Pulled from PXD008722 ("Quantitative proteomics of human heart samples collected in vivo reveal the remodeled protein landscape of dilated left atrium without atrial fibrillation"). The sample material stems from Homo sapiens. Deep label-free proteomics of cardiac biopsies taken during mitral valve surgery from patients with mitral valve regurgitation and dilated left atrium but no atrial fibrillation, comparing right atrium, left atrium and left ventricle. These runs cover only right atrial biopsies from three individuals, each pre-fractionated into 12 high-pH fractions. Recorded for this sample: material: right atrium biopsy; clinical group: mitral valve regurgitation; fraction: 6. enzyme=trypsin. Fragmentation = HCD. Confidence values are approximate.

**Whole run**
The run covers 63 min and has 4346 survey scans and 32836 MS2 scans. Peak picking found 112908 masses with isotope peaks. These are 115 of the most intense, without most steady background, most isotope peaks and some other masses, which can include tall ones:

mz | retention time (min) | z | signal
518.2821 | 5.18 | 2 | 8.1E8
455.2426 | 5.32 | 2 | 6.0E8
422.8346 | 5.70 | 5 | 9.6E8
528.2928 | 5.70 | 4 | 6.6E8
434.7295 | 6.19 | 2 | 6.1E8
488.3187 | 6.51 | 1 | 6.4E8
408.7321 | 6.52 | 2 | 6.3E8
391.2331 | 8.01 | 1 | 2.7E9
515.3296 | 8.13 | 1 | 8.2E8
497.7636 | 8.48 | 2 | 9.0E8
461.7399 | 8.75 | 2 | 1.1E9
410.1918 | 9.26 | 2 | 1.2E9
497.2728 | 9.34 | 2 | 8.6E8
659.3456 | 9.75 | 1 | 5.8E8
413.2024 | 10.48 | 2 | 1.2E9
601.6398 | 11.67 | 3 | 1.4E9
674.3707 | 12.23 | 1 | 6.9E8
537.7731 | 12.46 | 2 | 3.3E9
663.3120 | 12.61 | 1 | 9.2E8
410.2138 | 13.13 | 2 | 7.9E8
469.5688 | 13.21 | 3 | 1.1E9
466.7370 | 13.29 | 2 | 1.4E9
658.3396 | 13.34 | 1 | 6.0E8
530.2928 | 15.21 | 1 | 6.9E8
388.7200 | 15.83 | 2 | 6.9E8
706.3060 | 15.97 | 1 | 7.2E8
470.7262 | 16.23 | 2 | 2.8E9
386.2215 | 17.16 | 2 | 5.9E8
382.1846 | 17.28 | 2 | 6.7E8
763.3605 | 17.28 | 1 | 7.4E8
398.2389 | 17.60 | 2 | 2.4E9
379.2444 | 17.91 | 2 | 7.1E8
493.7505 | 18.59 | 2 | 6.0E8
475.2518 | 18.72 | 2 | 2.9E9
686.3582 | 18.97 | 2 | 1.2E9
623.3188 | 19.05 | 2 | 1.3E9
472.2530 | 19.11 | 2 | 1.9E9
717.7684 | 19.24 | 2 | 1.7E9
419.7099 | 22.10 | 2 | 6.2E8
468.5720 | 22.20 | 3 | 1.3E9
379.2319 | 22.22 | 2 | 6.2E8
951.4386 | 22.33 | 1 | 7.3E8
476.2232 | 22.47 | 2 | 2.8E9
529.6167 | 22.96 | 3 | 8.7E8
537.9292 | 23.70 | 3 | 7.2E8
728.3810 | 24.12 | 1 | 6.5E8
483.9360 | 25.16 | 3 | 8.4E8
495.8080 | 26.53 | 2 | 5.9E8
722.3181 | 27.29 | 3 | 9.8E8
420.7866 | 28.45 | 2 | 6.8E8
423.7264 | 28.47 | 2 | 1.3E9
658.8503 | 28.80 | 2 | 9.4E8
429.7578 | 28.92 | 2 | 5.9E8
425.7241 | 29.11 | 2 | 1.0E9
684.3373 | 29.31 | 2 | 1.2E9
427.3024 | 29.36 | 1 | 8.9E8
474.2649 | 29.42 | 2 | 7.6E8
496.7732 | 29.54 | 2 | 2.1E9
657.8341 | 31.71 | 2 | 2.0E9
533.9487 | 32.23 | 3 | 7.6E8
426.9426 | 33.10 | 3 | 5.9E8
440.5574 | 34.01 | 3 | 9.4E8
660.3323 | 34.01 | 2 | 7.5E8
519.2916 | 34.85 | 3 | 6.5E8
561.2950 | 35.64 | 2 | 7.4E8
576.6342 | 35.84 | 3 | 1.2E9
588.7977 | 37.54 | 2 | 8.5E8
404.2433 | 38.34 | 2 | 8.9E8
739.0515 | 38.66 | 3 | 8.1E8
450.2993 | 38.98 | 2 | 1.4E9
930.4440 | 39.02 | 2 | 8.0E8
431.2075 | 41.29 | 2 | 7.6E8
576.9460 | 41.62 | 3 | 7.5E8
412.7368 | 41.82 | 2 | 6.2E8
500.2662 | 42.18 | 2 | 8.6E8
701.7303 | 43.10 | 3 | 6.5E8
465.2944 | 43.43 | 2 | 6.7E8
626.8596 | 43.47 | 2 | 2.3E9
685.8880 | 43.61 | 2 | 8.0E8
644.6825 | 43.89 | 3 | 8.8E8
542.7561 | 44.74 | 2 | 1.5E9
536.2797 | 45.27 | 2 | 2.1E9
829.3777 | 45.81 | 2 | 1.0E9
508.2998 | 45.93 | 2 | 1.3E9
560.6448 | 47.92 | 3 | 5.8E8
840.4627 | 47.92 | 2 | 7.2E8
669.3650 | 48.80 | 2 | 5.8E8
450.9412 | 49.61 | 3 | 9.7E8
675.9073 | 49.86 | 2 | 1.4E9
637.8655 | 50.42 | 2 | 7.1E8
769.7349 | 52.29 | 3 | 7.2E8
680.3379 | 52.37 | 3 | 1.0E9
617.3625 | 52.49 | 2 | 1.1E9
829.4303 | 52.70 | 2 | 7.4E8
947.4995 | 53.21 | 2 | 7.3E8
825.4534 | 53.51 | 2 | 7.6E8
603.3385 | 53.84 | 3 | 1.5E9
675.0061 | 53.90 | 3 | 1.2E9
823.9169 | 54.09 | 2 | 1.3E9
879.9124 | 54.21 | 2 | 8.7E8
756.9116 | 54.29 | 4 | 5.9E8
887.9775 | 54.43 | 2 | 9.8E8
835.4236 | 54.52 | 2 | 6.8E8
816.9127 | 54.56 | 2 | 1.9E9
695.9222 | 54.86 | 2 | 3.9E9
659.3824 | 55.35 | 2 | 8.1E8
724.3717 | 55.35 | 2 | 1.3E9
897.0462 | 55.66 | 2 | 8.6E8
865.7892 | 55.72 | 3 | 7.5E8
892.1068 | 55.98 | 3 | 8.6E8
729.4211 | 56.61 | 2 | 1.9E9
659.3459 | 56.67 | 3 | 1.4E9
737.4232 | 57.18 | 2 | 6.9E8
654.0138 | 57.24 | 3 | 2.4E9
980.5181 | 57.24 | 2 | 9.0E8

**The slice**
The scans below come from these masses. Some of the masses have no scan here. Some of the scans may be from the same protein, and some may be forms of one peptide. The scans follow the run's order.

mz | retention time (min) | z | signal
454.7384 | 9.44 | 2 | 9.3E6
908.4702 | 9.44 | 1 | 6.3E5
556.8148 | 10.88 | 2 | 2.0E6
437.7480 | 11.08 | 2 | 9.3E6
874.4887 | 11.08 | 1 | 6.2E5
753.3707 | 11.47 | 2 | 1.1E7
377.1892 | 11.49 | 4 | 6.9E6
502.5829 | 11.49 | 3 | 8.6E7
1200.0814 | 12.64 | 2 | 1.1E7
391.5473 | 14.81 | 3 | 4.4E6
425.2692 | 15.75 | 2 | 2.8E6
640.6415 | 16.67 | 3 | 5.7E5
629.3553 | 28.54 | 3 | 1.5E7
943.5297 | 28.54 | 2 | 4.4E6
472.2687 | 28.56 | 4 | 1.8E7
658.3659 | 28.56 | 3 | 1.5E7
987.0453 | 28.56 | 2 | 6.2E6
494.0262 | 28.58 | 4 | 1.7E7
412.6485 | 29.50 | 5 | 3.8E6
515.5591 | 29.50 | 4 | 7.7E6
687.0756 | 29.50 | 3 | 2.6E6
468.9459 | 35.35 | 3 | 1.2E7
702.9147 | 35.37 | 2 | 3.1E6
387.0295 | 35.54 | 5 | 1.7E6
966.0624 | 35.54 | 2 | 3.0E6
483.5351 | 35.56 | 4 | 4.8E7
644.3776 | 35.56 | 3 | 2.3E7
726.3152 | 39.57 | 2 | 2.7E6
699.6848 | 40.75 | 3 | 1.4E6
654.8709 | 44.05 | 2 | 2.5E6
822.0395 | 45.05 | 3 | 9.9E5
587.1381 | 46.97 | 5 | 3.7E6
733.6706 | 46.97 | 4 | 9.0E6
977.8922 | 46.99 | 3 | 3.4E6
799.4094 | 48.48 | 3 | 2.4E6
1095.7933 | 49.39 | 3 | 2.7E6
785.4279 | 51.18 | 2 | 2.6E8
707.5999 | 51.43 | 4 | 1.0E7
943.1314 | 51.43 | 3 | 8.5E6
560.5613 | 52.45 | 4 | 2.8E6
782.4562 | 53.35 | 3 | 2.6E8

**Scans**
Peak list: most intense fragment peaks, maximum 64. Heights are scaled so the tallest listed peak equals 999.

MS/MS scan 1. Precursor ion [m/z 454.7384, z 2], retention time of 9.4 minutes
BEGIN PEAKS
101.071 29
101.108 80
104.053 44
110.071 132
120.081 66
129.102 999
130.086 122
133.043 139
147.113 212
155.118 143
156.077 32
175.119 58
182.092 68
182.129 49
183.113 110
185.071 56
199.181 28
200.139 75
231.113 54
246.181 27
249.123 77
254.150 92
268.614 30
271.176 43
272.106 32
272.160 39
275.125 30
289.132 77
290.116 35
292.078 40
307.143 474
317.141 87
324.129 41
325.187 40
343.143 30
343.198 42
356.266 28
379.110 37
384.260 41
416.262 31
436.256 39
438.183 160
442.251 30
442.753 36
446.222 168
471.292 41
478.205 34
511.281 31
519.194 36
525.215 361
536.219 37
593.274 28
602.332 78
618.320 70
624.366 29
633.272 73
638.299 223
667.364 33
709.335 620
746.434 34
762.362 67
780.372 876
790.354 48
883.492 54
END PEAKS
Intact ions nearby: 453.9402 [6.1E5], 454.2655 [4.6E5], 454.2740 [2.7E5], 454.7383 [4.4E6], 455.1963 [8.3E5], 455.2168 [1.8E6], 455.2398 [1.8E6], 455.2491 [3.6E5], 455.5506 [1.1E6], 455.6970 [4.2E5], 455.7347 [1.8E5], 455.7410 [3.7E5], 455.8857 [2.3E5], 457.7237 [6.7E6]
Proposed sequence: KAALSMC(+57.02)K
Match confidence: confident
From: Prostaglandin-H2 D-isomerase (PTGDS, P41222)
Peak assignments:
y1: 147.11
y2: 307.14
y3: 438.18
y4: 525.22
y5: 638.30
y6: 709.34
y7: 780.37
b2: 200.14
b3: 271.18
b4: 384.26
b5: 471.29
b6: 602.33
b7: 762.36
y1-18: 129.10
y1-17: 130.09
y2-18: 289.13
y2-17: 290.12
b2-18: 182.13
b2-17: 183.11
b3-17: 254.15
a1: 101.11
a4: 356.27
precursor-17^2: 446.22
internal-ALS: 272.16
internal-MC(+57.02): 292.08
internal-AALS: 343.20
internal-SMC(+57.02): 379.11
immonium M: 104.05
immonium C(cam): 133.04

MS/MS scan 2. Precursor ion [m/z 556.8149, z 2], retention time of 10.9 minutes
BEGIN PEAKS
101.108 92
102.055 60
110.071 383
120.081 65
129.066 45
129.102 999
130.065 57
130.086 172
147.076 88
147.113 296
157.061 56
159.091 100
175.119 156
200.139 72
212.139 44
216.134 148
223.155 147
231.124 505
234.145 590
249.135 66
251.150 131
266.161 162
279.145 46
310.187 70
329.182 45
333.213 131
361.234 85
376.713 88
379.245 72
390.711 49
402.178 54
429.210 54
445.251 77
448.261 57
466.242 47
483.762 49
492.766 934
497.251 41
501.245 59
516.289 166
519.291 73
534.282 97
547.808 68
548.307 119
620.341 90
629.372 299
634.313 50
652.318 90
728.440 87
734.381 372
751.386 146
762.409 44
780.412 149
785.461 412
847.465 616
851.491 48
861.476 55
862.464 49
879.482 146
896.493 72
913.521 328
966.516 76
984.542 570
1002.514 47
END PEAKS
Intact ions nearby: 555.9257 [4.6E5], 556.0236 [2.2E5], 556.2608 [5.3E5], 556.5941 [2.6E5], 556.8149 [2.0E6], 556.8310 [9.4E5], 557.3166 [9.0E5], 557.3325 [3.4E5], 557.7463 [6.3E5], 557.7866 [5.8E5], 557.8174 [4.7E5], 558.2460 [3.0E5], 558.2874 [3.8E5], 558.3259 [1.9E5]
Proposed sequence: KHINTWVSK
Match confidence: confident
From: Serpin B9 (SERPINB9, P50453)
Peak assignments:
y1: 147.11
y2: 234.15
y3: 333.21
y4: 519.29
y5: 620.34
y6: 734.38
y7: 847.47
y8^2: 492.77
b2: 266.16
b3: 379.25
b6: 780.41
b6^2: 390.71
b7: 879.48
b8: 966.52
b8^2: 483.76
y1-18: 129.10
y1-17: 130.09
y2-18: 216.13
b2-17: 249.14
b3-18: 361.23
b6-18: 762.41
b7-18: 861.48
b7-17: 862.46
a1: 101.11
a7: 851.49
precursor-18^2: 547.81
internal-HI-28: 223.16
internal-HI: 251.15
internal-INT: 329.18
internal-NTW: 402.18
internal-HINT: 466.24
internal-NTWV: 501.25
immonium H: 110.07
immonium W: 159.09

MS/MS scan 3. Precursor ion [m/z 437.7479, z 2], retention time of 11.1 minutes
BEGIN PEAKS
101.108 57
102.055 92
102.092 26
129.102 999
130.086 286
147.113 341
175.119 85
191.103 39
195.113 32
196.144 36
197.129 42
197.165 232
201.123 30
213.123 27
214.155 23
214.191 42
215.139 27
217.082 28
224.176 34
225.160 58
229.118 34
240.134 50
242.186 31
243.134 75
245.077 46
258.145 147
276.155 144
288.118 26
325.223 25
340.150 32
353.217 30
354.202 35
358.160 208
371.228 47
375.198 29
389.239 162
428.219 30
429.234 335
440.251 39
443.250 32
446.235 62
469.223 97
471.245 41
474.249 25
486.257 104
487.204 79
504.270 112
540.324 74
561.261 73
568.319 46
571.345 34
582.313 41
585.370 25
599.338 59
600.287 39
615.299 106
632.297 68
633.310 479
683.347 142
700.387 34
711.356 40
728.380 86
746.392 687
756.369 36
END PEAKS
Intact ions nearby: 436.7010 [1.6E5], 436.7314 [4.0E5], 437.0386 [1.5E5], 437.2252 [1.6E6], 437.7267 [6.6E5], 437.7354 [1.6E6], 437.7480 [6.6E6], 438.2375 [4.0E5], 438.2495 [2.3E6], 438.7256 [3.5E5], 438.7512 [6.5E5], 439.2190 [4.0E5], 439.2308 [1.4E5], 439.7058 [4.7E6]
Proposed sequence: KIEDLEK
Match confidence: fairly confident
Also possible: LKEDLEK, doubtful
From: Isoform 2 of Janus kinase and microtubule-interacting protein 1 (JAKMIP1, Q96N16-2) (or a close relative)
Peak assignments for the leading candidate:
y1: 147.11
y2: 276.16
y3: 389.24
y4: 504.27
y5: 633.31
y6: 746.39
b2: 242.19
b3: 371.23
b4: 486.26
b5: 599.34
b6: 728.38
y1-18: 129.10
y1-17: 130.09
y2-18: 258.15
y5-18: 615.30
b2-18: 224.18
b2-17: 225.16
b3-18: 353.22
b3-17: 354.20
b4-17: 469.22
b5-17: 582.31
b6-17: 711.36
a1: 101.11
a2: 214.19
a5: 571.35
a6: 700.39
precursor-17^2: 429.23
internal-DL-28: 201.12
internal-IE-28: 215.14
internal-ED-28: 217.08
internal-DL: 229.12
internal-IE: 243.13
internal-ED: 245.08
internal-IED-18: 340.15
internal-IED: 358.16
internal-IEDL: 471.25
internal-EDLE: 487.20
immonium E: 102.06

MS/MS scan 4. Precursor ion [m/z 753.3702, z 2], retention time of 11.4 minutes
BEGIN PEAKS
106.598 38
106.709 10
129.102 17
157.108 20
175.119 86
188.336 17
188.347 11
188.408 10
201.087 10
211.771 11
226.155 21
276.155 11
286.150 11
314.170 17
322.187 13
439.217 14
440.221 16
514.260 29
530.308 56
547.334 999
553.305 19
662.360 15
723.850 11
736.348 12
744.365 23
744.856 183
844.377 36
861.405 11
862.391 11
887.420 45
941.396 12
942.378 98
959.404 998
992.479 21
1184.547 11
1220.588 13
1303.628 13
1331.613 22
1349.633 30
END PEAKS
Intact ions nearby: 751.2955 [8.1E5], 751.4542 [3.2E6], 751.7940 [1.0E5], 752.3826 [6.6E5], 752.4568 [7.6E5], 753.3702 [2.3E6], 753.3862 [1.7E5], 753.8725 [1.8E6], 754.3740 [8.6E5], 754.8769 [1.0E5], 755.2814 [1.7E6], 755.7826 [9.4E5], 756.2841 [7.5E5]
Proposed sequence: REVENSEDPKFR
Match confidence: confident
From: Vinculin (VCL, P18206)
Peak assignments:
y1: 175.12
y2: 322.19
y4: 547.33
y5: 662.36
y8: 992.48
y10: 1220.59
y11: 1349.63
b2: 286.15
b4: 514.26
b7: 844.38
b8: 959.40
b10: 1184.55
b11: 1331.61
y1-18: 157.11
y4-17: 530.31
y7-17: 861.41
b8-18: 941.40
b8-17: 942.38
a11: 1303.63
precursor-18^2: 744.37
precursor-17^2: 744.86
internal-PK: 226.16

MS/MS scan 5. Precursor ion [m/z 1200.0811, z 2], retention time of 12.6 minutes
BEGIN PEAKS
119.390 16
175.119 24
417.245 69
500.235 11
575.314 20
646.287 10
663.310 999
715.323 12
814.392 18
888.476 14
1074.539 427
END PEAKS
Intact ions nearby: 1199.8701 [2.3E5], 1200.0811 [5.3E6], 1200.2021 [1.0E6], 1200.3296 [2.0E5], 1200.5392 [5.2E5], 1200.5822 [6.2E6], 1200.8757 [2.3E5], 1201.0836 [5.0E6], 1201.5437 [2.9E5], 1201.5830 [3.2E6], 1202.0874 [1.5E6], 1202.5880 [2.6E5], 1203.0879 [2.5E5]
Proposed sequence: AQHELEEAEERADIAESQVNK via the M+3 peak
Match confidence: tentative
From: Myosin-3 (MYH3, P11055), if the peptide is right
Peak assignments:
y5: 575.31
y8: 888.48
y10: 1074.54

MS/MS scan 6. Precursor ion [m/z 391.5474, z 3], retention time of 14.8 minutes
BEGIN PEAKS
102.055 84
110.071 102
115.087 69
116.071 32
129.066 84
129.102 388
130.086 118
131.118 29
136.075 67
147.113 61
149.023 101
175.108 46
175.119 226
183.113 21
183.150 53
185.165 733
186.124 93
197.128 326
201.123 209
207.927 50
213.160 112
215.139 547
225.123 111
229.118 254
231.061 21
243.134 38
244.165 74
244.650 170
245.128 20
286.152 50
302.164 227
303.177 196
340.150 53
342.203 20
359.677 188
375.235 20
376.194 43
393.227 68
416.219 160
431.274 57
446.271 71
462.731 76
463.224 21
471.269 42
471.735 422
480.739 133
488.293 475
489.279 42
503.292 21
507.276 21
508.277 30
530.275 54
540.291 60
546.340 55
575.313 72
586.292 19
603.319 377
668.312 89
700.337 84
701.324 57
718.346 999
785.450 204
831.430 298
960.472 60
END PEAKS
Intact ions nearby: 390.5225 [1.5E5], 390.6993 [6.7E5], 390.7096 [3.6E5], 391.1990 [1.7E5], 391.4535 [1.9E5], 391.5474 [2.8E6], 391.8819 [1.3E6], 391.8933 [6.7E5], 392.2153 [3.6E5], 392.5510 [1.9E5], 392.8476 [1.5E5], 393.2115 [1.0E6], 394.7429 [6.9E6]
Proposed sequence: VLELEERER
Match confidence: fairly confident
From: Isoform 2 of Janus kinase and microtubule-interacting protein 1 (JAKMIP1, Q96N16-2) (or a close relative)
Peak assignments:
y1: 175.12
y5: 718.35
y5^2: 359.68
y6: 831.43
y6^2: 416.22
y7: 960.47
y7^2: 480.74
b2: 213.16
b3: 342.20
y2-18: 286.15
y5-18: 700.34
y5-17: 701.32
y7-18^2: 471.74
a2: 185.17
immonium E: 102.06
Likely also present: TTGKPIEASIR, 3+, precursor 391.56. Ions: y3 375.24, y4 446.27, y5 575.31, y7 785.45

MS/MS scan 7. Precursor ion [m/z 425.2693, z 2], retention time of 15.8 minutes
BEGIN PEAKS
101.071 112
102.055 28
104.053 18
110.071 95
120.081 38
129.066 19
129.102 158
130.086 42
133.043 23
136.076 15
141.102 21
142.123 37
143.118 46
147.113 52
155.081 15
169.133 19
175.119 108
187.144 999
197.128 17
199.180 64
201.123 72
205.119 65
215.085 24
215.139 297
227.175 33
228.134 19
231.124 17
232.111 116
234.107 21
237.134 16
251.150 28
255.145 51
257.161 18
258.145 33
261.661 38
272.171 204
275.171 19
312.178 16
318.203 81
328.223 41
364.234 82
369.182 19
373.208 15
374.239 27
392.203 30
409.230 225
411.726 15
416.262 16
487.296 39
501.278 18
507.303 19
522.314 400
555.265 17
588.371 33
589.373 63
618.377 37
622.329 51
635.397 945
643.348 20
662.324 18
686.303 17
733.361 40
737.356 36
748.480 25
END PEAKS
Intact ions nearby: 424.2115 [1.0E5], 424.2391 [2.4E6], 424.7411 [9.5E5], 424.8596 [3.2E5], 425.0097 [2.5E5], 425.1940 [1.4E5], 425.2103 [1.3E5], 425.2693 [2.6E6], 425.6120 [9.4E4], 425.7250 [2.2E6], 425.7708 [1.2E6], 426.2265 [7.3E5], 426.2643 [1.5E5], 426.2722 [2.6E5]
Proposed sequence: TIILHPR
Match confidence: confident
From: Atrial natriuretic peptide-converting enzyme (CORIN, Q9Y5Q5)
Peak assignments:
y1: 175.12
y2: 272.17
y3: 409.23
y4: 522.31
y4^2: 261.66
y5: 635.40
y5^2: 318.20
y6: 748.48
b2: 215.14
b3: 328.22
y2-17: 255.15
y3-17: 392.20
y5-17: 618.38
b2-18: 197.13
a2: 187.14
precursor-18^2: 416.26
internal-II-28: 199.18
internal-II: 227.18
internal-LH: 251.15
internal-ILH: 364.23
immonium H: 110.07

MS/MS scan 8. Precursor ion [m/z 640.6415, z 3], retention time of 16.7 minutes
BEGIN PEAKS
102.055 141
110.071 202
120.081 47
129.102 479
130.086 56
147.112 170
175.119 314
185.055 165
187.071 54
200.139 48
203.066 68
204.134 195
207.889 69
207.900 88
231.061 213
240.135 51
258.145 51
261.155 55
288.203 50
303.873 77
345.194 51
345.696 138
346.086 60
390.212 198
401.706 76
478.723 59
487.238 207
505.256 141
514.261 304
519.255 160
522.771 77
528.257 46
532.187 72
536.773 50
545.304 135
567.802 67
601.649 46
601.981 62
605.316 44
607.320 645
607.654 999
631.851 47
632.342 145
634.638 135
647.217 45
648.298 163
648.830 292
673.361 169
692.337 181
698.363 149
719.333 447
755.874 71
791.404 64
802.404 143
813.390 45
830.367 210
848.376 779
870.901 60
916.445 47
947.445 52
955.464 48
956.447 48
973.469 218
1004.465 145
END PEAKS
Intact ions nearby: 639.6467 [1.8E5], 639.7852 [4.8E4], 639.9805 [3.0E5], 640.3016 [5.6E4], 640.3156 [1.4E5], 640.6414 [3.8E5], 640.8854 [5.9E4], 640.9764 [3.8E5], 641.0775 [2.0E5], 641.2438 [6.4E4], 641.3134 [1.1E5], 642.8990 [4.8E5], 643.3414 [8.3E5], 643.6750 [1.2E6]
Proposed sequence: RKTTGEENGVEAEEWGK
Match confidence: confident
From: Dynamin-1-like protein (DNM1L, O00429)
Peak assignments:
y1: 147.11
y2: 204.13
y3: 390.21
y4: 519.26
y5: 648.30
y6: 719.33
y7: 848.38
y8: 947.45
y9: 1004.47
b6: 673.36
b7: 802.40
b7^2: 401.71
b8: 916.45
b9: 973.47
b9^2: 487.24
b10^2: 536.77
y1-18: 129.10
y1-17: 130.09
y7-18: 830.37
b9-18: 955.46
b9-17: 956.45
b9-17^2: 478.72
b10-17^2: 528.26
precursor-18^3: 634.64
internal-GE: 187.07
immonium E: 102.06

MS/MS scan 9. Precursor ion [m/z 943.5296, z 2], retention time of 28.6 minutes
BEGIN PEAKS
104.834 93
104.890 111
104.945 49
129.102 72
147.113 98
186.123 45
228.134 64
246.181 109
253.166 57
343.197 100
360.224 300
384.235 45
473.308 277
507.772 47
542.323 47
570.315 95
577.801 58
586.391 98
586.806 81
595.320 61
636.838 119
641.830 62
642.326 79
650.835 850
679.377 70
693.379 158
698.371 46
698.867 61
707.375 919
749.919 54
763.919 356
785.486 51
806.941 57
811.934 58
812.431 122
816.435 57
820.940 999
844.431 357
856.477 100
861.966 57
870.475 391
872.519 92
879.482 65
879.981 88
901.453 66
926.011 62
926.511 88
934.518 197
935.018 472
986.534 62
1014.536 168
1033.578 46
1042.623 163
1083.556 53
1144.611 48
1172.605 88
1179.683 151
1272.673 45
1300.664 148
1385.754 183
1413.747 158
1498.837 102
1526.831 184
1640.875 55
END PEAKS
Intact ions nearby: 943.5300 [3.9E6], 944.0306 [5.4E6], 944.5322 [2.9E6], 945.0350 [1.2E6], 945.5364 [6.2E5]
Proposed sequence: LRNWHHGLSAQILNVK
Match confidence: confident
From: Isoform 4 of LIM domain-binding protein 3 (LDB3, O75112-4)
Peak assignments:
y1: 147.11
y2: 246.18
y3: 360.22
y4: 473.31
y5: 586.39
y7: 785.49
y8: 872.52
y10: 1042.62
y11: 1179.68
b3: 384.24
b4: 570.32
b5: 707.38
b6: 844.43
b7: 901.45
b8: 1014.54
b8^2: 507.77
b10: 1172.61
b10^2: 586.81
b11: 1300.66
b11^2: 650.84
b12: 1413.75
b13: 1526.83
b13^2: 763.92
b14: 1640.88
b14^2: 820.94
b15^2: 870.48
y1-18: 129.10
y3-17: 343.20
b2-17: 253.17
b9-18: 1083.56
b10-18^2: 577.80
b11-18^2: 641.83
b11-17^2: 642.33
b12-18^2: 698.37
b12-17^2: 698.87
b14-18^2: 811.93
b14-17^2: 812.43
b15-17^2: 861.97
a4: 542.32
a5: 679.38
a6: 816.44
a10: 1144.61
a11: 1272.67
a12: 1385.75
a13: 1498.84
precursor-18^2: 934.52
precursor-17^2: 935.02
internal-LN: 228.13

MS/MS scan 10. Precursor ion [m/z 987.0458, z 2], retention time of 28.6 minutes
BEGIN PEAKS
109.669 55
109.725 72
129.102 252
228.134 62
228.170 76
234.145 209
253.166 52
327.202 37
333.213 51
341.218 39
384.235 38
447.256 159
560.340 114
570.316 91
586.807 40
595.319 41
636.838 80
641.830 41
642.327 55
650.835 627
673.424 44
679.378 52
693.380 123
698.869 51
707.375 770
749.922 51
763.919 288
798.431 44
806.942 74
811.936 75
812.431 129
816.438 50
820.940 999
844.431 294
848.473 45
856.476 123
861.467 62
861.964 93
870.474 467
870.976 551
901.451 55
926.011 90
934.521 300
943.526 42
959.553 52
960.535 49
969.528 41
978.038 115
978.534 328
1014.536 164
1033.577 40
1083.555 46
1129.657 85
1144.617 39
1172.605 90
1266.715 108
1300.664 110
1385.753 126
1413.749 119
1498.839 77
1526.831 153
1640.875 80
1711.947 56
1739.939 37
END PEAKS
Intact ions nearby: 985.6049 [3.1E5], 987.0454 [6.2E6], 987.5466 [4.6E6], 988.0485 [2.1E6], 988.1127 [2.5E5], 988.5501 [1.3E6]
Compared with scan 9, the neutral mass is about 87.03 Da heavier. Shared peaks include scan 9's b11, b11^2, b12, b13, b13^2, b14, b14^2 and b15^2. Moved by the same mass: that scan's y1 to 234.15 (y2 here), y2 to 333.21 (y3 here), y3 to 447.26 (y4 here), y4 to 560.34 (y5 here), y5 to 673.42 (y6 here).
Proposed sequence: LRNWHHGLSAQILNVKS
Match confidence: confident
From: Isoform 4 of LIM domain-binding protein 3 (LDB3, O75112-4)
Peak assignments:
y2: 234.15
y3: 333.21
y4: 447.26
y5: 560.34
y6: 673.42
y9: 959.55
y11: 1129.66
y12: 1266.72
b3: 384.24
b4: 570.32
b5: 707.38
b6: 844.43
b7: 901.45
b8: 1014.54
b10: 1172.61
b10^2: 586.81
b11: 1300.66
b11^2: 650.84
b12: 1413.75
b13: 1526.83
b13^2: 763.92
b14: 1640.88
b14^2: 820.94
b15: 1739.94
b15^2: 870.47
b16^2: 934.52
y13-18: 1385.75
y13-18^2: 693.38
b2-17: 253.17
b9-18: 1083.56
b11-18^2: 641.83
b11-17^2: 642.33
b12-17^2: 698.87
b14-18^2: 811.94
b14-17^2: 812.43
b15-18^2: 861.47
b15-17^2: 861.96
b16-17^2: 926.01
a5: 679.38
a6: 816.44
a10: 1144.62
a13: 1498.84
a15: 1711.95
precursor-18^2: 978.04
precursor-17^2: 978.53
internal-LN: 228.13
internal-VK: 228.17
internal-LNV: 327.20
internal-ILN: 341.22
b15^2 isotope: 870.98

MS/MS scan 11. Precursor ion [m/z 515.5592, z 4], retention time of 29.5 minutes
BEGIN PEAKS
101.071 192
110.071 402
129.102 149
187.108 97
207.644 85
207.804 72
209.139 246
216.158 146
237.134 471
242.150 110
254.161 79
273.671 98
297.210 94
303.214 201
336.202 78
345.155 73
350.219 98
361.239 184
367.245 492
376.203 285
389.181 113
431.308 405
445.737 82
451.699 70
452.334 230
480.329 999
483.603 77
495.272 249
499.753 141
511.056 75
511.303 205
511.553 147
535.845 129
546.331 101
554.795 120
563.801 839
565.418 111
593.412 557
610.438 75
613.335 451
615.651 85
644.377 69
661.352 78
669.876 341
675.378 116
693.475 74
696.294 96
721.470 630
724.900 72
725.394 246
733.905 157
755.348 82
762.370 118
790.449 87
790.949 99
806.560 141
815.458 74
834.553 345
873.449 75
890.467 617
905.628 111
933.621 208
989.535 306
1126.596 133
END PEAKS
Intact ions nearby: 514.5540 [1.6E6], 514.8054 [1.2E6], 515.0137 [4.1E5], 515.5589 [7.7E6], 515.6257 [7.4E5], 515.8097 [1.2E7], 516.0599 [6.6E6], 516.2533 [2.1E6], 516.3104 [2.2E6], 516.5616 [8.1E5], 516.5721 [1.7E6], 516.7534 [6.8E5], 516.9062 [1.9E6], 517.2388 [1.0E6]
Proposed sequence: RPLILQLVHVSQEDKRK
Match confidence: confident
From: Dynamin-1-like protein (DNM1L, O00429)
Peak assignments:
y2: 303.21
y3: 431.31
y3^2: 216.16
y4: 546.33
y4^2: 273.67
y5: 675.38
y7: 890.47
y7^2: 445.74
y8: 989.54
y8^2: 495.27
y9: 1126.60
y9^2: 563.80
y9^3: 376.20
y10^2: 613.34
y11^2: 669.88
y12^2: 733.91
y13^2: 790.45
b2: 254.16
b3: 367.25
b4: 480.33
b5: 593.41
b5^2: 297.21
b6: 721.47
b6^2: 361.24
b7: 834.55
b8: 933.62
b9^2: 535.85
y1-18: 129.10
y3-17^2: 207.64
y7-17: 873.45
y9-18^2: 554.80
y12-18^2: 724.90
y12-17^2: 725.39
b2-17: 237.13
b3-17: 350.22
a4: 452.33
a5: 565.42
a6: 693.48
a7: 806.56
a8: 905.63
precursor-18^4: 511.06
precursor-17^4: 511.30
internal-VS: 187.11
internal-LQ: 242.15
internal-VHV: 336.20
immonium Q: 101.07
immonium H: 110.07
precursor-17^4 isotope: 511.55
y13^2 isotope: 790.95

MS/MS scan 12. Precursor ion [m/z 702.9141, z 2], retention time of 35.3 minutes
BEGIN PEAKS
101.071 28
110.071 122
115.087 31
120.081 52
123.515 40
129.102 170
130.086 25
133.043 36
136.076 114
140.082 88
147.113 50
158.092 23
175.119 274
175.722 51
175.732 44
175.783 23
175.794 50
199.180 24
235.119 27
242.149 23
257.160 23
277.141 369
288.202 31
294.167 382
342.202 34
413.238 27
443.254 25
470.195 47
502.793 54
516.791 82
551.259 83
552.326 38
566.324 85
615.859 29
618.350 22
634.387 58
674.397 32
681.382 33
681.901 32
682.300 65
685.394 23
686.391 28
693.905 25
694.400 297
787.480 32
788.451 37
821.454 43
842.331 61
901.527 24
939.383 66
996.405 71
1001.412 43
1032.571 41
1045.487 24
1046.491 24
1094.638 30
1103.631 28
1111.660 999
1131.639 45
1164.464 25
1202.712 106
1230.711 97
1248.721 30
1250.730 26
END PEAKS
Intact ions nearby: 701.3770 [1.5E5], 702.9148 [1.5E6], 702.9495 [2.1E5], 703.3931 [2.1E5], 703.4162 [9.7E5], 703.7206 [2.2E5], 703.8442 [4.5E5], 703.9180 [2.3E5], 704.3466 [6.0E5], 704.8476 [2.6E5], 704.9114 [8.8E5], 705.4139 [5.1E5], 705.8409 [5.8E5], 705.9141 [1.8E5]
Proposed sequence: HRPLNLGPFVVR
Match confidence: confident
From: Large ribosomal subunit protein uL1m (MRPL1, Q9BYD6)
Peak assignments:
y1: 175.12
y6: 674.40
y7: 787.48
y8: 901.53
y10: 1111.66
y11^2: 634.39
b2: 294.17
b5: 618.35
b7: 788.45
b8^2: 443.25
b9: 1032.57
b9^2: 516.79
b10: 1131.64
b10^2: 566.32
b11: 1230.71
b11^2: 615.86
y1-17: 158.09
y2-17: 257.16
y10-17: 1094.64
y11-17: 1250.73
b2-17: 277.14
a11: 1202.71
precursor-18^2: 693.91
precursor-17^2: 694.40
immonium H: 110.07
immonium F: 120.08

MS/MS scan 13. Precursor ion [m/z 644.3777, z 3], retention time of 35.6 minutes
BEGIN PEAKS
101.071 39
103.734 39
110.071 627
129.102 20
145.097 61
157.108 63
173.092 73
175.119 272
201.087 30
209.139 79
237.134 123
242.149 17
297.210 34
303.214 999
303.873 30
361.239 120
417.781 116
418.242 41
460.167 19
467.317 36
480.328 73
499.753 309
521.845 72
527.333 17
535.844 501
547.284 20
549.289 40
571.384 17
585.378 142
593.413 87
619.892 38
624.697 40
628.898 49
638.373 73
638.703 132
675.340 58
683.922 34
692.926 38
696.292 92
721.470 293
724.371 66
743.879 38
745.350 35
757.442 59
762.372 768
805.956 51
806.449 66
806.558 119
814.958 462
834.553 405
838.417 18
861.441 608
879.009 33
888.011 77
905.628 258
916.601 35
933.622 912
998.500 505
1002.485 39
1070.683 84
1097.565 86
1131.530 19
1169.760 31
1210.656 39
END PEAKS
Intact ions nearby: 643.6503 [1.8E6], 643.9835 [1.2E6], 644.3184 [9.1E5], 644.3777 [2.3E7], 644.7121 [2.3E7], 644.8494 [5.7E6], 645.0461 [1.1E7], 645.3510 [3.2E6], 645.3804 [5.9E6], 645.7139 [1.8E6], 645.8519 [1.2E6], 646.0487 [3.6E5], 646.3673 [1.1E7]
Against scan 11, the neutral mass is about 128.10 Da lighter. Recurring here: scan 11's b4, b5, b5^2, b6, b6^2, b7, b8 and b9^2. Moved by the same mass: that scan's y2 to 175.12 (y1 here), y3 to 303.21 (y2 here), y4 to 418.24 (y3 here), y5 to 547.28 (y4 here), y7 to 762.37 (y6 here).
Proposed sequence: RPLILQLVHVSQEDKR
Match confidence: confident
From: Dynamin-1-like protein (DNM1L, O00429)
Peak assignments:
y1: 175.12
y2: 303.21
y3: 418.24
y4: 547.28
y5: 675.34
y6: 762.37
y7: 861.44
y8: 998.50
y8^2: 499.75
y9: 1097.57
y9^2: 549.29
y10: 1210.66
y15^2: 888.01
b4: 480.33
b5: 593.41
b5^2: 297.21
b6: 721.47
b6^2: 361.24
b7: 834.55
b7^2: 417.78
b8: 933.62
b8^2: 467.32
b9: 1070.68
b9^2: 535.84
b10: 1169.76
b10^2: 585.38
b11^2: 628.90
b12^2: 692.93
b13^2: 757.44
b14^2: 814.96
b15^2: 879.01
y1-18: 157.11
y6-17: 745.35
b2-17: 237.13
b8-17: 916.60
b9-17^2: 527.33
b11-18^2: 619.89
b12-18^2: 683.92
b14-18^2: 805.96
b14-17^2: 806.45
a7: 806.56
a8: 905.63
precursor-18^3: 638.37
precursor-17^3: 638.70
internal-LQ: 242.15
internal-SQED: 460.17
immonium Q: 101.07
immonium H: 110.07

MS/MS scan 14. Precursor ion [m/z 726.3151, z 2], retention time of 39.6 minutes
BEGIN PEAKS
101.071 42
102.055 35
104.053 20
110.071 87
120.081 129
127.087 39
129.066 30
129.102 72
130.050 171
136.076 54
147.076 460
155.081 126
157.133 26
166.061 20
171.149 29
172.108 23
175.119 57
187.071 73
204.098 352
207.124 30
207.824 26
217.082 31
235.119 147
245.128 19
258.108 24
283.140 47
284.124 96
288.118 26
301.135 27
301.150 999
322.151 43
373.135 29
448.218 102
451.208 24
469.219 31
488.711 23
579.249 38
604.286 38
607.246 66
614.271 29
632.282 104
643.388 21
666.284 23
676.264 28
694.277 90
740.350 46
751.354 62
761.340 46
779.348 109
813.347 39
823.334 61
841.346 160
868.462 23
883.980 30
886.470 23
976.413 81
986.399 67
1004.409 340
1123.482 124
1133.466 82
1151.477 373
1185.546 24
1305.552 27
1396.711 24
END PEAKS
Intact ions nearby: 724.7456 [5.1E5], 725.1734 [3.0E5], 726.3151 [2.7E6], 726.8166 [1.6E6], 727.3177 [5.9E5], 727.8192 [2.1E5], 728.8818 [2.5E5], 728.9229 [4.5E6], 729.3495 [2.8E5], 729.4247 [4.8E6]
Proposed sequence: AGEDPHSFYFPGQ
Match confidence: confident
From: Retinoic acid receptor responder protein 2 (RARRES2, Q99969)
Peak assignments:
y1: 147.08
y2: 204.10
y3: 301.15
y4: 448.22
b2: 129.07
b3: 258.11
b4: 373.14
b6: 607.25
b7: 694.28
b8: 841.35
b9: 1004.41
b10: 1151.48
b12: 1305.55
y1-17: 130.05
y2-17: 187.07
y3-18: 283.14
y3-17: 284.12
b7-18: 676.26
b8-18: 823.33
b9-18: 986.40
b10-18: 1133.47
a2: 101.07
a6: 579.25
a7: 666.28
a8: 813.35
a9: 976.41
a10: 1123.48
internal-PG-28: 127.09
internal-PG: 155.08
internal-PH-28: 207.12
internal-PH: 235.12
internal-FP: 245.13
internal-PHS: 322.15
internal-PHSF: 469.22
internal-PHSFY: 632.28
internal-PHSFYF: 779.35
immonium E: 102.06
immonium H: 110.07
immonium F: 120.08
immonium Y: 136.08

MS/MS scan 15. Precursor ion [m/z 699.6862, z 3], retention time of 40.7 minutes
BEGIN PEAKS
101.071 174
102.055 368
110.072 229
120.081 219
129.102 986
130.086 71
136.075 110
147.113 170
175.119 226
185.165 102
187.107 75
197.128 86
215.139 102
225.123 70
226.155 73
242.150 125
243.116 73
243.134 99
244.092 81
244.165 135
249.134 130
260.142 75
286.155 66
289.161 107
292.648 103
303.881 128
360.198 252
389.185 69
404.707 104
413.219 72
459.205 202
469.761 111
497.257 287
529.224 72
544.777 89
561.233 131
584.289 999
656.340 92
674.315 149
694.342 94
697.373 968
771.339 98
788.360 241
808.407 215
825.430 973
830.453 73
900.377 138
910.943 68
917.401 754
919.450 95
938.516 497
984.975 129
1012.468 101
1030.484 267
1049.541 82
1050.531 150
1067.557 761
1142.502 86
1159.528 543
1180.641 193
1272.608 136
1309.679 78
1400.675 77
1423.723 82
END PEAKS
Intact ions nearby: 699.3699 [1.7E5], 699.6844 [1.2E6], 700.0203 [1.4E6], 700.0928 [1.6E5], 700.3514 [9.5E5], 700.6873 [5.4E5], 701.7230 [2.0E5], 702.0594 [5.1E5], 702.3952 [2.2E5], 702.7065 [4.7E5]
Proposed sequence: KMEGDLNEIEIQLSHANR
Match confidence: confident
From: Myosin-3 (MYH3, P11055)
Peak assignments:
y1: 175.12
y2: 289.16
y3: 360.20
y4: 497.26
y4^2: 249.13
y5: 584.29
y5^2: 292.65
y6: 697.37
y7: 825.43
y7^2: 413.22
y8: 938.52
y8^2: 469.76
y9: 1067.56
y10: 1180.64
y11: 1309.68
y12: 1423.72
y16^2: 919.45
y17^2: 984.98
b2: 260.14
b3: 389.19
b5: 561.23
b6: 674.32
b7: 788.36
b8: 917.40
b8^2: 459.21
b9: 1030.48
b10: 1159.53
b11: 1272.61
b12: 1400.68
y7-17: 808.41
y7-17^2: 404.71
y9-18: 1049.54
y9-17: 1050.53
y16-17^2: 910.94
b2-17: 243.12
b7-17: 771.34
b8-17: 900.38
b9-18: 1012.47
b10-17: 1142.50
internal-EI-28: 215.14
internal-EI-18: 225.12
internal-IQ: 242.15
internal-EI: 243.13
internal-NE: 244.09
immonium Q: 101.07
immonium E: 102.06
immonium H: 110.07

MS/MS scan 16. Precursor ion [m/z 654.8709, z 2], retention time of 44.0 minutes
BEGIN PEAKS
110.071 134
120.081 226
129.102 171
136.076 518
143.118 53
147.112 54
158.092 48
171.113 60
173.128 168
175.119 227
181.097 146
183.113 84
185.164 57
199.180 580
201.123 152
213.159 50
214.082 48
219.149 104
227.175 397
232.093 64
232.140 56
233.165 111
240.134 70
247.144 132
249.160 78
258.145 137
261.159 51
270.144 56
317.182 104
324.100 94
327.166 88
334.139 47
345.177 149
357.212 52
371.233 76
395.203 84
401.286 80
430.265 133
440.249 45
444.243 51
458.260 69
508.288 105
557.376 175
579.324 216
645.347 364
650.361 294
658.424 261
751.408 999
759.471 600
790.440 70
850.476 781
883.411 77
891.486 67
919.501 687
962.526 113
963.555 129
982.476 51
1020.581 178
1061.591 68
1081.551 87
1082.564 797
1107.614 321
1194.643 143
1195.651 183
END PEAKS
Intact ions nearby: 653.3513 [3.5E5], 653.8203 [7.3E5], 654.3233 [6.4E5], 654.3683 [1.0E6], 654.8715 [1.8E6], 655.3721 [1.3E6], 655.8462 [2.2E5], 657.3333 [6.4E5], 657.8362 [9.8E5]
Proposed sequence: LLYC(+57.02)TTGVLLR
Match confidence: confident
From: ATP-dependent RNA helicase DHX29 (DHX29, Q7Z478) (or a close relative)
Peak assignments:
y1: 175.12
y3: 401.29
y5: 557.38
y6: 658.42
y7: 759.47
y8: 919.50
y9: 1082.56
y10: 1195.65
b2: 227.18
y1-17: 158.09
y7-18^2: 371.23
a2: 199.18
internal-TGV-18: 240.13
internal-TGV: 258.15
immonium Y: 136.08
Likely also present: LSSGLVTAALYGR, 2+, precursor 654.37. Ions: b2 201.12, y2 232.14, b4 345.18, y3 395.20, b5 458.26, y4 508.29, y5 579.32, y6 650.36, y7 751.41, y8 850.48, y9 963.56, y10 1020.58, y11 1107.61, y12 1194.64

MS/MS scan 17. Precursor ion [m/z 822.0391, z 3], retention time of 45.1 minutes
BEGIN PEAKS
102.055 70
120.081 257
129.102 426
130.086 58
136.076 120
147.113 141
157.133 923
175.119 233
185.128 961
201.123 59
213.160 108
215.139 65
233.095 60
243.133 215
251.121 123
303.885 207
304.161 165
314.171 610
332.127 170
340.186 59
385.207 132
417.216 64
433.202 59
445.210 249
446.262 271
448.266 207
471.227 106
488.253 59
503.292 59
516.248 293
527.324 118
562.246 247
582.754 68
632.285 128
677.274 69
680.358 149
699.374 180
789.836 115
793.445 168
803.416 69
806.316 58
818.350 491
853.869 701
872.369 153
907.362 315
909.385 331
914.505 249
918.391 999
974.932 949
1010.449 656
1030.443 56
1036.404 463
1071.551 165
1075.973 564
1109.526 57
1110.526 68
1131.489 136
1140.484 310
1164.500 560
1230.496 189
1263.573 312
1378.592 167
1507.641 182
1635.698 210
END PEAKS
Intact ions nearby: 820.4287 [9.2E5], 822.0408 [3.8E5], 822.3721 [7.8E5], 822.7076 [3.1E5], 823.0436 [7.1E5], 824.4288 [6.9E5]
Proposed sequence: ALEMAIEAGAEDVKETEDEEER
Match confidence: confident
From: Translational activator of cytochrome c oxidase 1 (TACO1, Q9BSH4)
Peak assignments:
y1: 175.12
y2: 304.16
y3: 433.20
y4: 562.25
y5: 677.27
y6: 806.32
y7: 907.36
y8: 1036.40
y9: 1164.50
y9^2: 582.75
y10: 1263.57
y10^2: 632.29
y11: 1378.59
y12: 1507.64
y13^2: 789.84
y14: 1635.70
y14^2: 818.35
y15^2: 853.87
y16^2: 918.39
y17^2: 974.93
y18^2: 1010.45
y19^2: 1075.97
y20^2: 1140.48
b2: 185.13
b3: 314.17
b4: 445.21
b5: 516.25
y16-18^2: 909.39
y20-18^2: 1131.49
a2: 157.13
a4: 417.22
a5: 488.25
internal-LE-28: 215.14
internal-LE: 243.13
internal-EMA: 332.13
internal-AIEA: 385.21
immonium E: 102.06

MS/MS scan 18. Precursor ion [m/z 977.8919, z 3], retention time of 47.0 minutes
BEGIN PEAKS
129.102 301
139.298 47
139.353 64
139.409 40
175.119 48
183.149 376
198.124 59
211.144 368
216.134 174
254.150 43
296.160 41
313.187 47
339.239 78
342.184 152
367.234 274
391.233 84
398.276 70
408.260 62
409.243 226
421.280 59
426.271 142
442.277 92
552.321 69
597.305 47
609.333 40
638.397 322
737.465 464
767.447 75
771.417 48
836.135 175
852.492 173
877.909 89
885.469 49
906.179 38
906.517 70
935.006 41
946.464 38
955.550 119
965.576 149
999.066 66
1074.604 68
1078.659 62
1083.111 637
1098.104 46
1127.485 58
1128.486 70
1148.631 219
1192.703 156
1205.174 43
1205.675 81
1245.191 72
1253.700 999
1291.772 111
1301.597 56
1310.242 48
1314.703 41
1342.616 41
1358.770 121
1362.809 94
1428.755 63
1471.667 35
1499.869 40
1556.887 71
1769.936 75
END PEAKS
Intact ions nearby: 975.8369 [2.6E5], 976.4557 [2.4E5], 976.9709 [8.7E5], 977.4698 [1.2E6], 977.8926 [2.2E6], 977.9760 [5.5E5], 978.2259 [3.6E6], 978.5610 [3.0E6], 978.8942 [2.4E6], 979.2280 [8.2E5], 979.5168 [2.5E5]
Proposed sequence: SKPIPIMPASPQKGHAVNLLDVPVPVAR
Match confidence: confident
From: Dynamin-1-like protein (DNM1L, O00429)
Peak assignments:
y1: 175.12
y4: 442.28
y6: 638.40
y7: 737.47
y8: 852.49
y9: 965.58
y10: 1078.66
y11: 1192.70
y12: 1291.77
y13: 1362.81
y14: 1499.87
y15: 1556.89
y18^2: 955.55
y19^2: 999.07
y21^2: 1083.11
y22^2: 1148.63
y23^2: 1205.17
y24^2: 1253.70
y25^2: 1310.24
y26^2: 1358.77
y26^3: 906.18
b2: 216.13
b3: 313.19
b4: 426.27
b7: 767.45
b21^2: 1098.10
y21-17^2: 1074.60
y24-17^2: 1245.19
b2-18: 198.12
b3-17: 296.16
b4-18: 408.26
b4-17: 409.24
a4: 398.28
internal-PI-28: 183.15
internal-PI: 211.14
internal-KPI: 339.24
internal-PIM: 342.18
internal-VPVA: 367.23
internal-PIPI: 421.28
internal-PIPIM: 552.32
internal-PIMPAS: 597.31
internal-PASPQK: 609.33
y26^3 isotope: 906.52
y23^2 isotope: 1205.68

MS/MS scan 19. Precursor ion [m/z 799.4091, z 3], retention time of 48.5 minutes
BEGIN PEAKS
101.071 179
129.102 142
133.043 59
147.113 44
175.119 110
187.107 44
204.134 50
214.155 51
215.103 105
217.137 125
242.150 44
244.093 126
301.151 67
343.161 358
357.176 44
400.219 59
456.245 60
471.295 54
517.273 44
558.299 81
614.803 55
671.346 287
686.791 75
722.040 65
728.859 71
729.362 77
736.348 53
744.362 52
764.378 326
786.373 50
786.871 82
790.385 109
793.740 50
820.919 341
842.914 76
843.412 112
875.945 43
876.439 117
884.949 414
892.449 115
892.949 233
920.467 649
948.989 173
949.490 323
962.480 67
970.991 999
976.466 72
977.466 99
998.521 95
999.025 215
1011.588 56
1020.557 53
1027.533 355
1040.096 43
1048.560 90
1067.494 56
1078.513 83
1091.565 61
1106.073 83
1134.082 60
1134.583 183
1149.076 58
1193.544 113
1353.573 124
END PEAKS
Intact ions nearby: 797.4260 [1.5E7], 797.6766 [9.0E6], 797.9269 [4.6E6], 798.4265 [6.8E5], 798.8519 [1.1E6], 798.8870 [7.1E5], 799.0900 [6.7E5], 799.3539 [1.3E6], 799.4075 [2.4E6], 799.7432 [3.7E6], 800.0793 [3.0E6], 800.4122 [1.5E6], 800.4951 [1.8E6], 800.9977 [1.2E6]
Proposed sequence: VDQLTAQLADLAARGEGESPQAR
Match confidence: confident
From: Vinculin (VCL, P18206)
Peak assignments:
y1: 175.12
y5: 558.30
y7: 744.36
y12^2: 614.80
y13^2: 671.35
y14^2: 728.86
y15^2: 764.38
y16^2: 820.92
y17^2: 884.95
y18^2: 920.47
y19^2: 970.99
y20^2: 1027.53
y21^2: 1091.57
y22^2: 1149.08
b2: 215.10
b3: 343.16
b4: 456.25
y17-18^2: 875.95
y17-17^2: 876.44
y19-17^2: 962.48
a2: 187.11
precursor-17^3: 793.74
internal-QL-28: 214.16
internal-QL: 242.15
internal-DQ: 244.09
internal-TAQ: 301.15
internal-DQL: 357.18
immonium Q: 101.07
y14^2 isotope: 729.36

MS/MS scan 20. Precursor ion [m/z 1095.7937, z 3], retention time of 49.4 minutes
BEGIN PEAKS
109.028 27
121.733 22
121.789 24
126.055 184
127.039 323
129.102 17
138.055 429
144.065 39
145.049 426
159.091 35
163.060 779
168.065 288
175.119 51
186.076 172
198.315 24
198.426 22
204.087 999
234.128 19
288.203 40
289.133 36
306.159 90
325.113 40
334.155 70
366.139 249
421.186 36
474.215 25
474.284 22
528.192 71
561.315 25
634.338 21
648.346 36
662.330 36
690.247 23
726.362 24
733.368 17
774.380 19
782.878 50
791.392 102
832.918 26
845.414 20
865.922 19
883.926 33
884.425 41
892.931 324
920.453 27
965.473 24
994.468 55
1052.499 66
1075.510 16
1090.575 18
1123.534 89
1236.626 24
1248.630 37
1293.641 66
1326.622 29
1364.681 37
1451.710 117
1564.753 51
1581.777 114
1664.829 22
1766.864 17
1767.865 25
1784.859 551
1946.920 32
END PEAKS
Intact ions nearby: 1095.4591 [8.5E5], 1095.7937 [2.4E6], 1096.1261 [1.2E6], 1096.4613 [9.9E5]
Proposed sequence: WFSAGLASN(+1702.58)SSWLR via the M+1 peak
Match confidence: fairly confident
From: Prostaglandin-H2 D-isomerase (PTGDS, P41222)
Peak assignments:
y1: 175.12
y2: 288.20
y3: 474.28
y4: 561.32
y5: 648.35
y8: 920.45
y12: 1248.63
b2: 334.16
b3: 421.19
b6: 662.33
b7: 733.37
b4-18: 474.22
a2: 306.16
a6: 634.34
oxonium HexNAc fragment: 138.06
oxonium HexNAc fragment: 144.07
oxonium HexNAc-2H2O: 168.07
oxonium HexNAc-H2O: 186.08
oxonium HexNAc: 204.09
oxonium HexHexNAc: 366.14
oxonium Hex2HexNAc: 528.19
Y0^2: 791.39
Y1^2: 892.93
Y2^2: 994.47
Y3^2: 1075.51
Y0: 1581.78
Y1: 1784.86
immonium W: 159.09

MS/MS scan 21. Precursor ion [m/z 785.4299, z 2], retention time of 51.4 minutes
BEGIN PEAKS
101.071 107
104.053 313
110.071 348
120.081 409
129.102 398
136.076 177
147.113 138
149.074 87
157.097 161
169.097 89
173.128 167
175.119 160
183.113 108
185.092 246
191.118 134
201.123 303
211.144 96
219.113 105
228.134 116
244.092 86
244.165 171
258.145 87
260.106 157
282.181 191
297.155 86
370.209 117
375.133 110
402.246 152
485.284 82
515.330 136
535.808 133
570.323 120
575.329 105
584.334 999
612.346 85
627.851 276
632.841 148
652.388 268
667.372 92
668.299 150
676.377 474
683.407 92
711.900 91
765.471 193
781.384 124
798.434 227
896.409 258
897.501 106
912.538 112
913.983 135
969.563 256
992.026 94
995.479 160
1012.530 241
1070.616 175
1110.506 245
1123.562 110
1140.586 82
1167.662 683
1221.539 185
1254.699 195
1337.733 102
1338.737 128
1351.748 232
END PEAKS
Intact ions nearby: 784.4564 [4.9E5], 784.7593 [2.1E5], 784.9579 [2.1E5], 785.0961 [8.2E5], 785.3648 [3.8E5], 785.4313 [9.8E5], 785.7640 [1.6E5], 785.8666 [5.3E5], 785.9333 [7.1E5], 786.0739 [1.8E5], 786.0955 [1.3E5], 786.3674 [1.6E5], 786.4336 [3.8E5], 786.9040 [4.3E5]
Proposed sequence: FAPSPTGFLHLGGLR
Match confidence: confident
From: Nondiscriminating glutamyl-tRNA synthetase EARS2, mitochondrial (EARS2, Q5JPH6)
Peak assignments:
y1: 175.12
y4: 402.25
y5: 515.33
y6: 652.39
y7: 765.47
y8: 912.54
y9: 969.56
y9^2: 485.28
y10: 1070.62
y10^2: 535.81
y11: 1167.66
y11^2: 584.33
y12: 1254.70
y12^2: 627.85
y13: 1351.75
y13^2: 676.38
y14^2: 711.90
b2: 219.11
y11-18^2: 575.33
y13-18^2: 667.37
a2: 191.12
internal-PS-28: 157.10
internal-AP: 169.10
internal-PS: 185.09
internal-LGG: 228.13
immonium H: 110.07
immonium F: 120.08

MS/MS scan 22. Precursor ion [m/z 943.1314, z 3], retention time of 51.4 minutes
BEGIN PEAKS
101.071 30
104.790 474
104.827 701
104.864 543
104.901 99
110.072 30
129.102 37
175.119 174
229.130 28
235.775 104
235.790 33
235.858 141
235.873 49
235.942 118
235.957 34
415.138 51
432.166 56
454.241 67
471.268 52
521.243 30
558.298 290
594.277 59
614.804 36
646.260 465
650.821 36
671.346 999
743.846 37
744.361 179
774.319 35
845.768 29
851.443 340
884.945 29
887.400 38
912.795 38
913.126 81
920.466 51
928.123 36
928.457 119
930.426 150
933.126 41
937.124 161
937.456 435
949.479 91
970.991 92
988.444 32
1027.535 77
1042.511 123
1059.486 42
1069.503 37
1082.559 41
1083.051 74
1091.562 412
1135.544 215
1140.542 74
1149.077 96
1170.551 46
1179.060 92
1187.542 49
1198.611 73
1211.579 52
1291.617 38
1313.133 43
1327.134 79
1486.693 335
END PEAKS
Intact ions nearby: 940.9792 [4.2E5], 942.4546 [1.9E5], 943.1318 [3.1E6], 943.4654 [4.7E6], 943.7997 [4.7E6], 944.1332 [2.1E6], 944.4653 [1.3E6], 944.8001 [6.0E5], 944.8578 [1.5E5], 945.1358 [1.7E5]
Compared with scan 19, this peptide measures about 431.17 Da heavier. Recurring here: scan 19's y12^2, y13^2, y17^2, y18^2, y19^2, y20^2, y21^2 and y22^2. Moved by the same mass: scan 19's b2 to 646.26 (b5 here), b3 to 774.32 (b6 here), b4 to 887.40 (b7 here).
Proposed sequence: C(+57.02)DRVDQLTAQLADLAARGEGESPQAR
Match confidence: confident
From: Vinculin (VCL, P18206)
Peak assignments:
y1: 175.12
y4: 471.27
y5: 558.30
y7: 744.36
y9: 930.43
y12^2: 614.80
y13^2: 671.35
y17^2: 884.95
y18^2: 920.47
y19^2: 970.99
y20^2: 1027.54
y21^2: 1091.56
y22^2: 1149.08
y23^2: 1198.61
y24^3: 851.44
b3: 432.17
b5: 646.26
b6: 774.32
b7: 887.40
b8: 988.44
b9: 1059.49
b10: 1187.54
b10^2: 594.28
b11^2: 650.82
b13: 1486.69
b13^2: 743.85
b17^2: 949.48
b19^2: 1042.51
b21^2: 1135.54
b22^2: 1179.06
b24^2: 1291.62
b25^2: 1327.13
y2-17: 229.13
y4-17: 454.24
y10-17: 1069.50
y11-17: 1140.54
y12-17: 1211.58
y21-18^2: 1082.56
y21-17^2: 1083.05
b3-17: 415.14
b9-18^2: 521.24
b22-17^2: 1170.55
precursor-18^3: 937.12
precursor-17^3: 937.46
immonium Q: 101.07

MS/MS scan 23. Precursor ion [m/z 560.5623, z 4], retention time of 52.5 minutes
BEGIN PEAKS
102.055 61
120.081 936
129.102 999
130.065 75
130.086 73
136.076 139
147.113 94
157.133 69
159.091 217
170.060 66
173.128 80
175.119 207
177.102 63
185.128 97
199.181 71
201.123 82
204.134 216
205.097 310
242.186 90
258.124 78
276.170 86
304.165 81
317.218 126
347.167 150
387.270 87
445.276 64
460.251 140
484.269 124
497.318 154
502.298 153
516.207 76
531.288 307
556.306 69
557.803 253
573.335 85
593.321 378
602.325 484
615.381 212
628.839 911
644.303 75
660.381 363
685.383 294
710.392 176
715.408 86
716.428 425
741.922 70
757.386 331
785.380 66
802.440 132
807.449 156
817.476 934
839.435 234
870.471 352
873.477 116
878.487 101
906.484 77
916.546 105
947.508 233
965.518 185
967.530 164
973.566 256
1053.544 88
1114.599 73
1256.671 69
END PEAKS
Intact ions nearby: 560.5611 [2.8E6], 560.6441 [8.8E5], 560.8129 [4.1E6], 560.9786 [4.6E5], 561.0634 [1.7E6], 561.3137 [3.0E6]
Proposed sequence: IKWAEELIAAFKEHQQLGK
Match confidence: confident
From: Citramalyl-CoA lyase, mitochondrial (CLYBL, Q8N0X4)
Peak assignments:
y1: 147.11
y2: 204.13
y3: 317.22
y4: 445.28
y5: 573.34
y6: 710.39
y7: 839.44
y8: 967.53
y8^2: 484.27
y9: 1114.60
y9^2: 557.80
y10^2: 593.32
y11: 1256.67
y11^2: 628.84
y12^2: 685.38
y13^2: 741.92
y16^2: 906.48
b2: 242.19
b6: 757.39
b7: 870.47
b14^3: 556.31
y1-18: 129.10
y1-17: 130.09
internal-IA-28: 157.13
internal-IA: 185.13
internal-WA: 258.12
internal-FK: 276.17
internal-WAEE: 516.21
immonium E: 102.06
immonium F: 120.08
immonium W: 159.09

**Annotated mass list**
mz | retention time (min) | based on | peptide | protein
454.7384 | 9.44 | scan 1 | KAALSMC(+57.02)K | PTGDS
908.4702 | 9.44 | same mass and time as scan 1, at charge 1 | KAALSMC(+57.02)K | PTGDS
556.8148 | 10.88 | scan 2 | KHINTWVSK | SERPINB9
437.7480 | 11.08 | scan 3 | KIEDLEK | JAKMIP1 (or a close relative)
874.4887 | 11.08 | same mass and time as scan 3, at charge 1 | KIEDLEK | JAKMIP1 (or a close relative)
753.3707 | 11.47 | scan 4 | REVENSEDPKFR | VCL
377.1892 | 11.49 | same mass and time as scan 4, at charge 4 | REVENSEDPKFR | VCL
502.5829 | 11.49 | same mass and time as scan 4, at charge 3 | REVENSEDPKFR | VCL
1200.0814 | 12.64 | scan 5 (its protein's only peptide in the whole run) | AQHELEEAEERADIAESQVNK via the M+3 peak (uncertain) | MYH3, if the peptide is right (rests on one peptide)
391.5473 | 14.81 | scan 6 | VLELEERER | JAKMIP1 (or a close relative)
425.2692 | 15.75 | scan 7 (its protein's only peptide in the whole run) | TIILHPR | CORIN (rests on one peptide)
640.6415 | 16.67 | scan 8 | RKTTGEENGVEAEEWGK | DNM1L
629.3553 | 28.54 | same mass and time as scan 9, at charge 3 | LRNWHHGLSAQILNVK | LDB3
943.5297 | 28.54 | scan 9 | LRNWHHGLSAQILNVK | LDB3
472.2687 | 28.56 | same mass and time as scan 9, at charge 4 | LRNWHHGLSAQILNVK | LDB3
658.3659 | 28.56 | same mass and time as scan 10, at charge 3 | LRNWHHGLSAQILNVKS | LDB3
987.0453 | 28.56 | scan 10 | LRNWHHGLSAQILNVKS | LDB3
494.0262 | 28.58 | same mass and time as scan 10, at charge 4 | LRNWHHGLSAQILNVKS | LDB3
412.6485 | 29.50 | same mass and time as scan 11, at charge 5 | RPLILQLVHVSQEDKRK | DNM1L
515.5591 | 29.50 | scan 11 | RPLILQLVHVSQEDKRK | DNM1L
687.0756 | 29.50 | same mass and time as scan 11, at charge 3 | RPLILQLVHVSQEDKRK | DNM1L
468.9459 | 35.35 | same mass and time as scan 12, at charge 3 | HRPLNLGPFVVR | MRPL1
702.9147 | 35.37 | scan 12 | HRPLNLGPFVVR | MRPL1
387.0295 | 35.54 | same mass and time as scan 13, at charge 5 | RPLILQLVHVSQEDKR | DNM1L
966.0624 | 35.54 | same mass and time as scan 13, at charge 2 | RPLILQLVHVSQEDKR | DNM1L
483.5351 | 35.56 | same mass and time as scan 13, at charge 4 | RPLILQLVHVSQEDKR | DNM1L
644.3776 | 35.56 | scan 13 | RPLILQLVHVSQEDKR | DNM1L
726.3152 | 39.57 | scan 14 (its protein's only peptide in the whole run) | AGEDPHSFYFPGQ | RARRES2 (rests on one peptide)
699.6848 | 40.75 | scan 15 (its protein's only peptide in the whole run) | KMEGDLNEIEIQLSHANR | MYH3 (rests on one peptide)
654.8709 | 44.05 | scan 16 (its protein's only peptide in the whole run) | LLYC(+57.02)TTGVLLR | DHX29 (or a close relative) (rests on one peptide)
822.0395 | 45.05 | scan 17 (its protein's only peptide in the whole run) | ALEMAIEAGAEDVKETEDEEER | TACO1 (rests on one peptide)
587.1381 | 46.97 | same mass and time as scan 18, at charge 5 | SKPIPIMPASPQKGHAVNLLDVPVPVAR | DNM1L
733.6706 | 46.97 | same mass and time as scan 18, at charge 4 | SKPIPIMPASPQKGHAVNLLDVPVPVAR | DNM1L
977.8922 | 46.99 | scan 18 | SKPIPIMPASPQKGHAVNLLDVPVPVAR | DNM1L
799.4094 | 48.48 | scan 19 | VDQLTAQLADLAARGEGESPQAR | VCL
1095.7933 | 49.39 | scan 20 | WFSAGLASN(+1702.58)SSWLR via the M+1 peak | PTGDS
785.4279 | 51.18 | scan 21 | FAPSPTGFLHLGGLR | EARS2
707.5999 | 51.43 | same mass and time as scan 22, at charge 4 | C(+57.02)DRVDQLTAQLADLAARGEGESPQAR | VCL
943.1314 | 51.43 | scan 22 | C(+57.02)DRVDQLTAQLADLAARGEGESPQAR | VCL
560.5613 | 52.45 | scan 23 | IKWAEELIAAFKEHQQLGK | CLYBL
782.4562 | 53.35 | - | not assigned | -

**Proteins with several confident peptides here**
- Scans 1 and 20: 2 peptides of Prostaglandin-H2 D-isomerase (PTGDS, P41222). These scans cover residues 43-56 and 59-66 of its 190 residues.
- Scans 3 and 6: 2 peptides of Isoform 2 of Janus kinase and microtubule-interacting protein 1 (JAKMIP1, Q96N16-2). These scans cover residues 535-541 and 598-606 of its 831 residues. Each could also come from a close relative.
- Scans 4, 19 and 22: 3 peptides of Vinculin (VCL, P18206). These scans cover residues 545-570 and 769-780 of its 1134 residues.
- Scans 8, 11, 13 and 18: 4 peptides of Dynamin-1-like protein (DNM1L, O00429). These scans cover residues 61-92 and 607-634 of its 736 residues.
- Scans 9 and 10: 2 peptides of Isoform 4 of LIM domain-binding protein 3 (LDB3, O75112-4). These scans cover residues 382-398 of its 398 residues.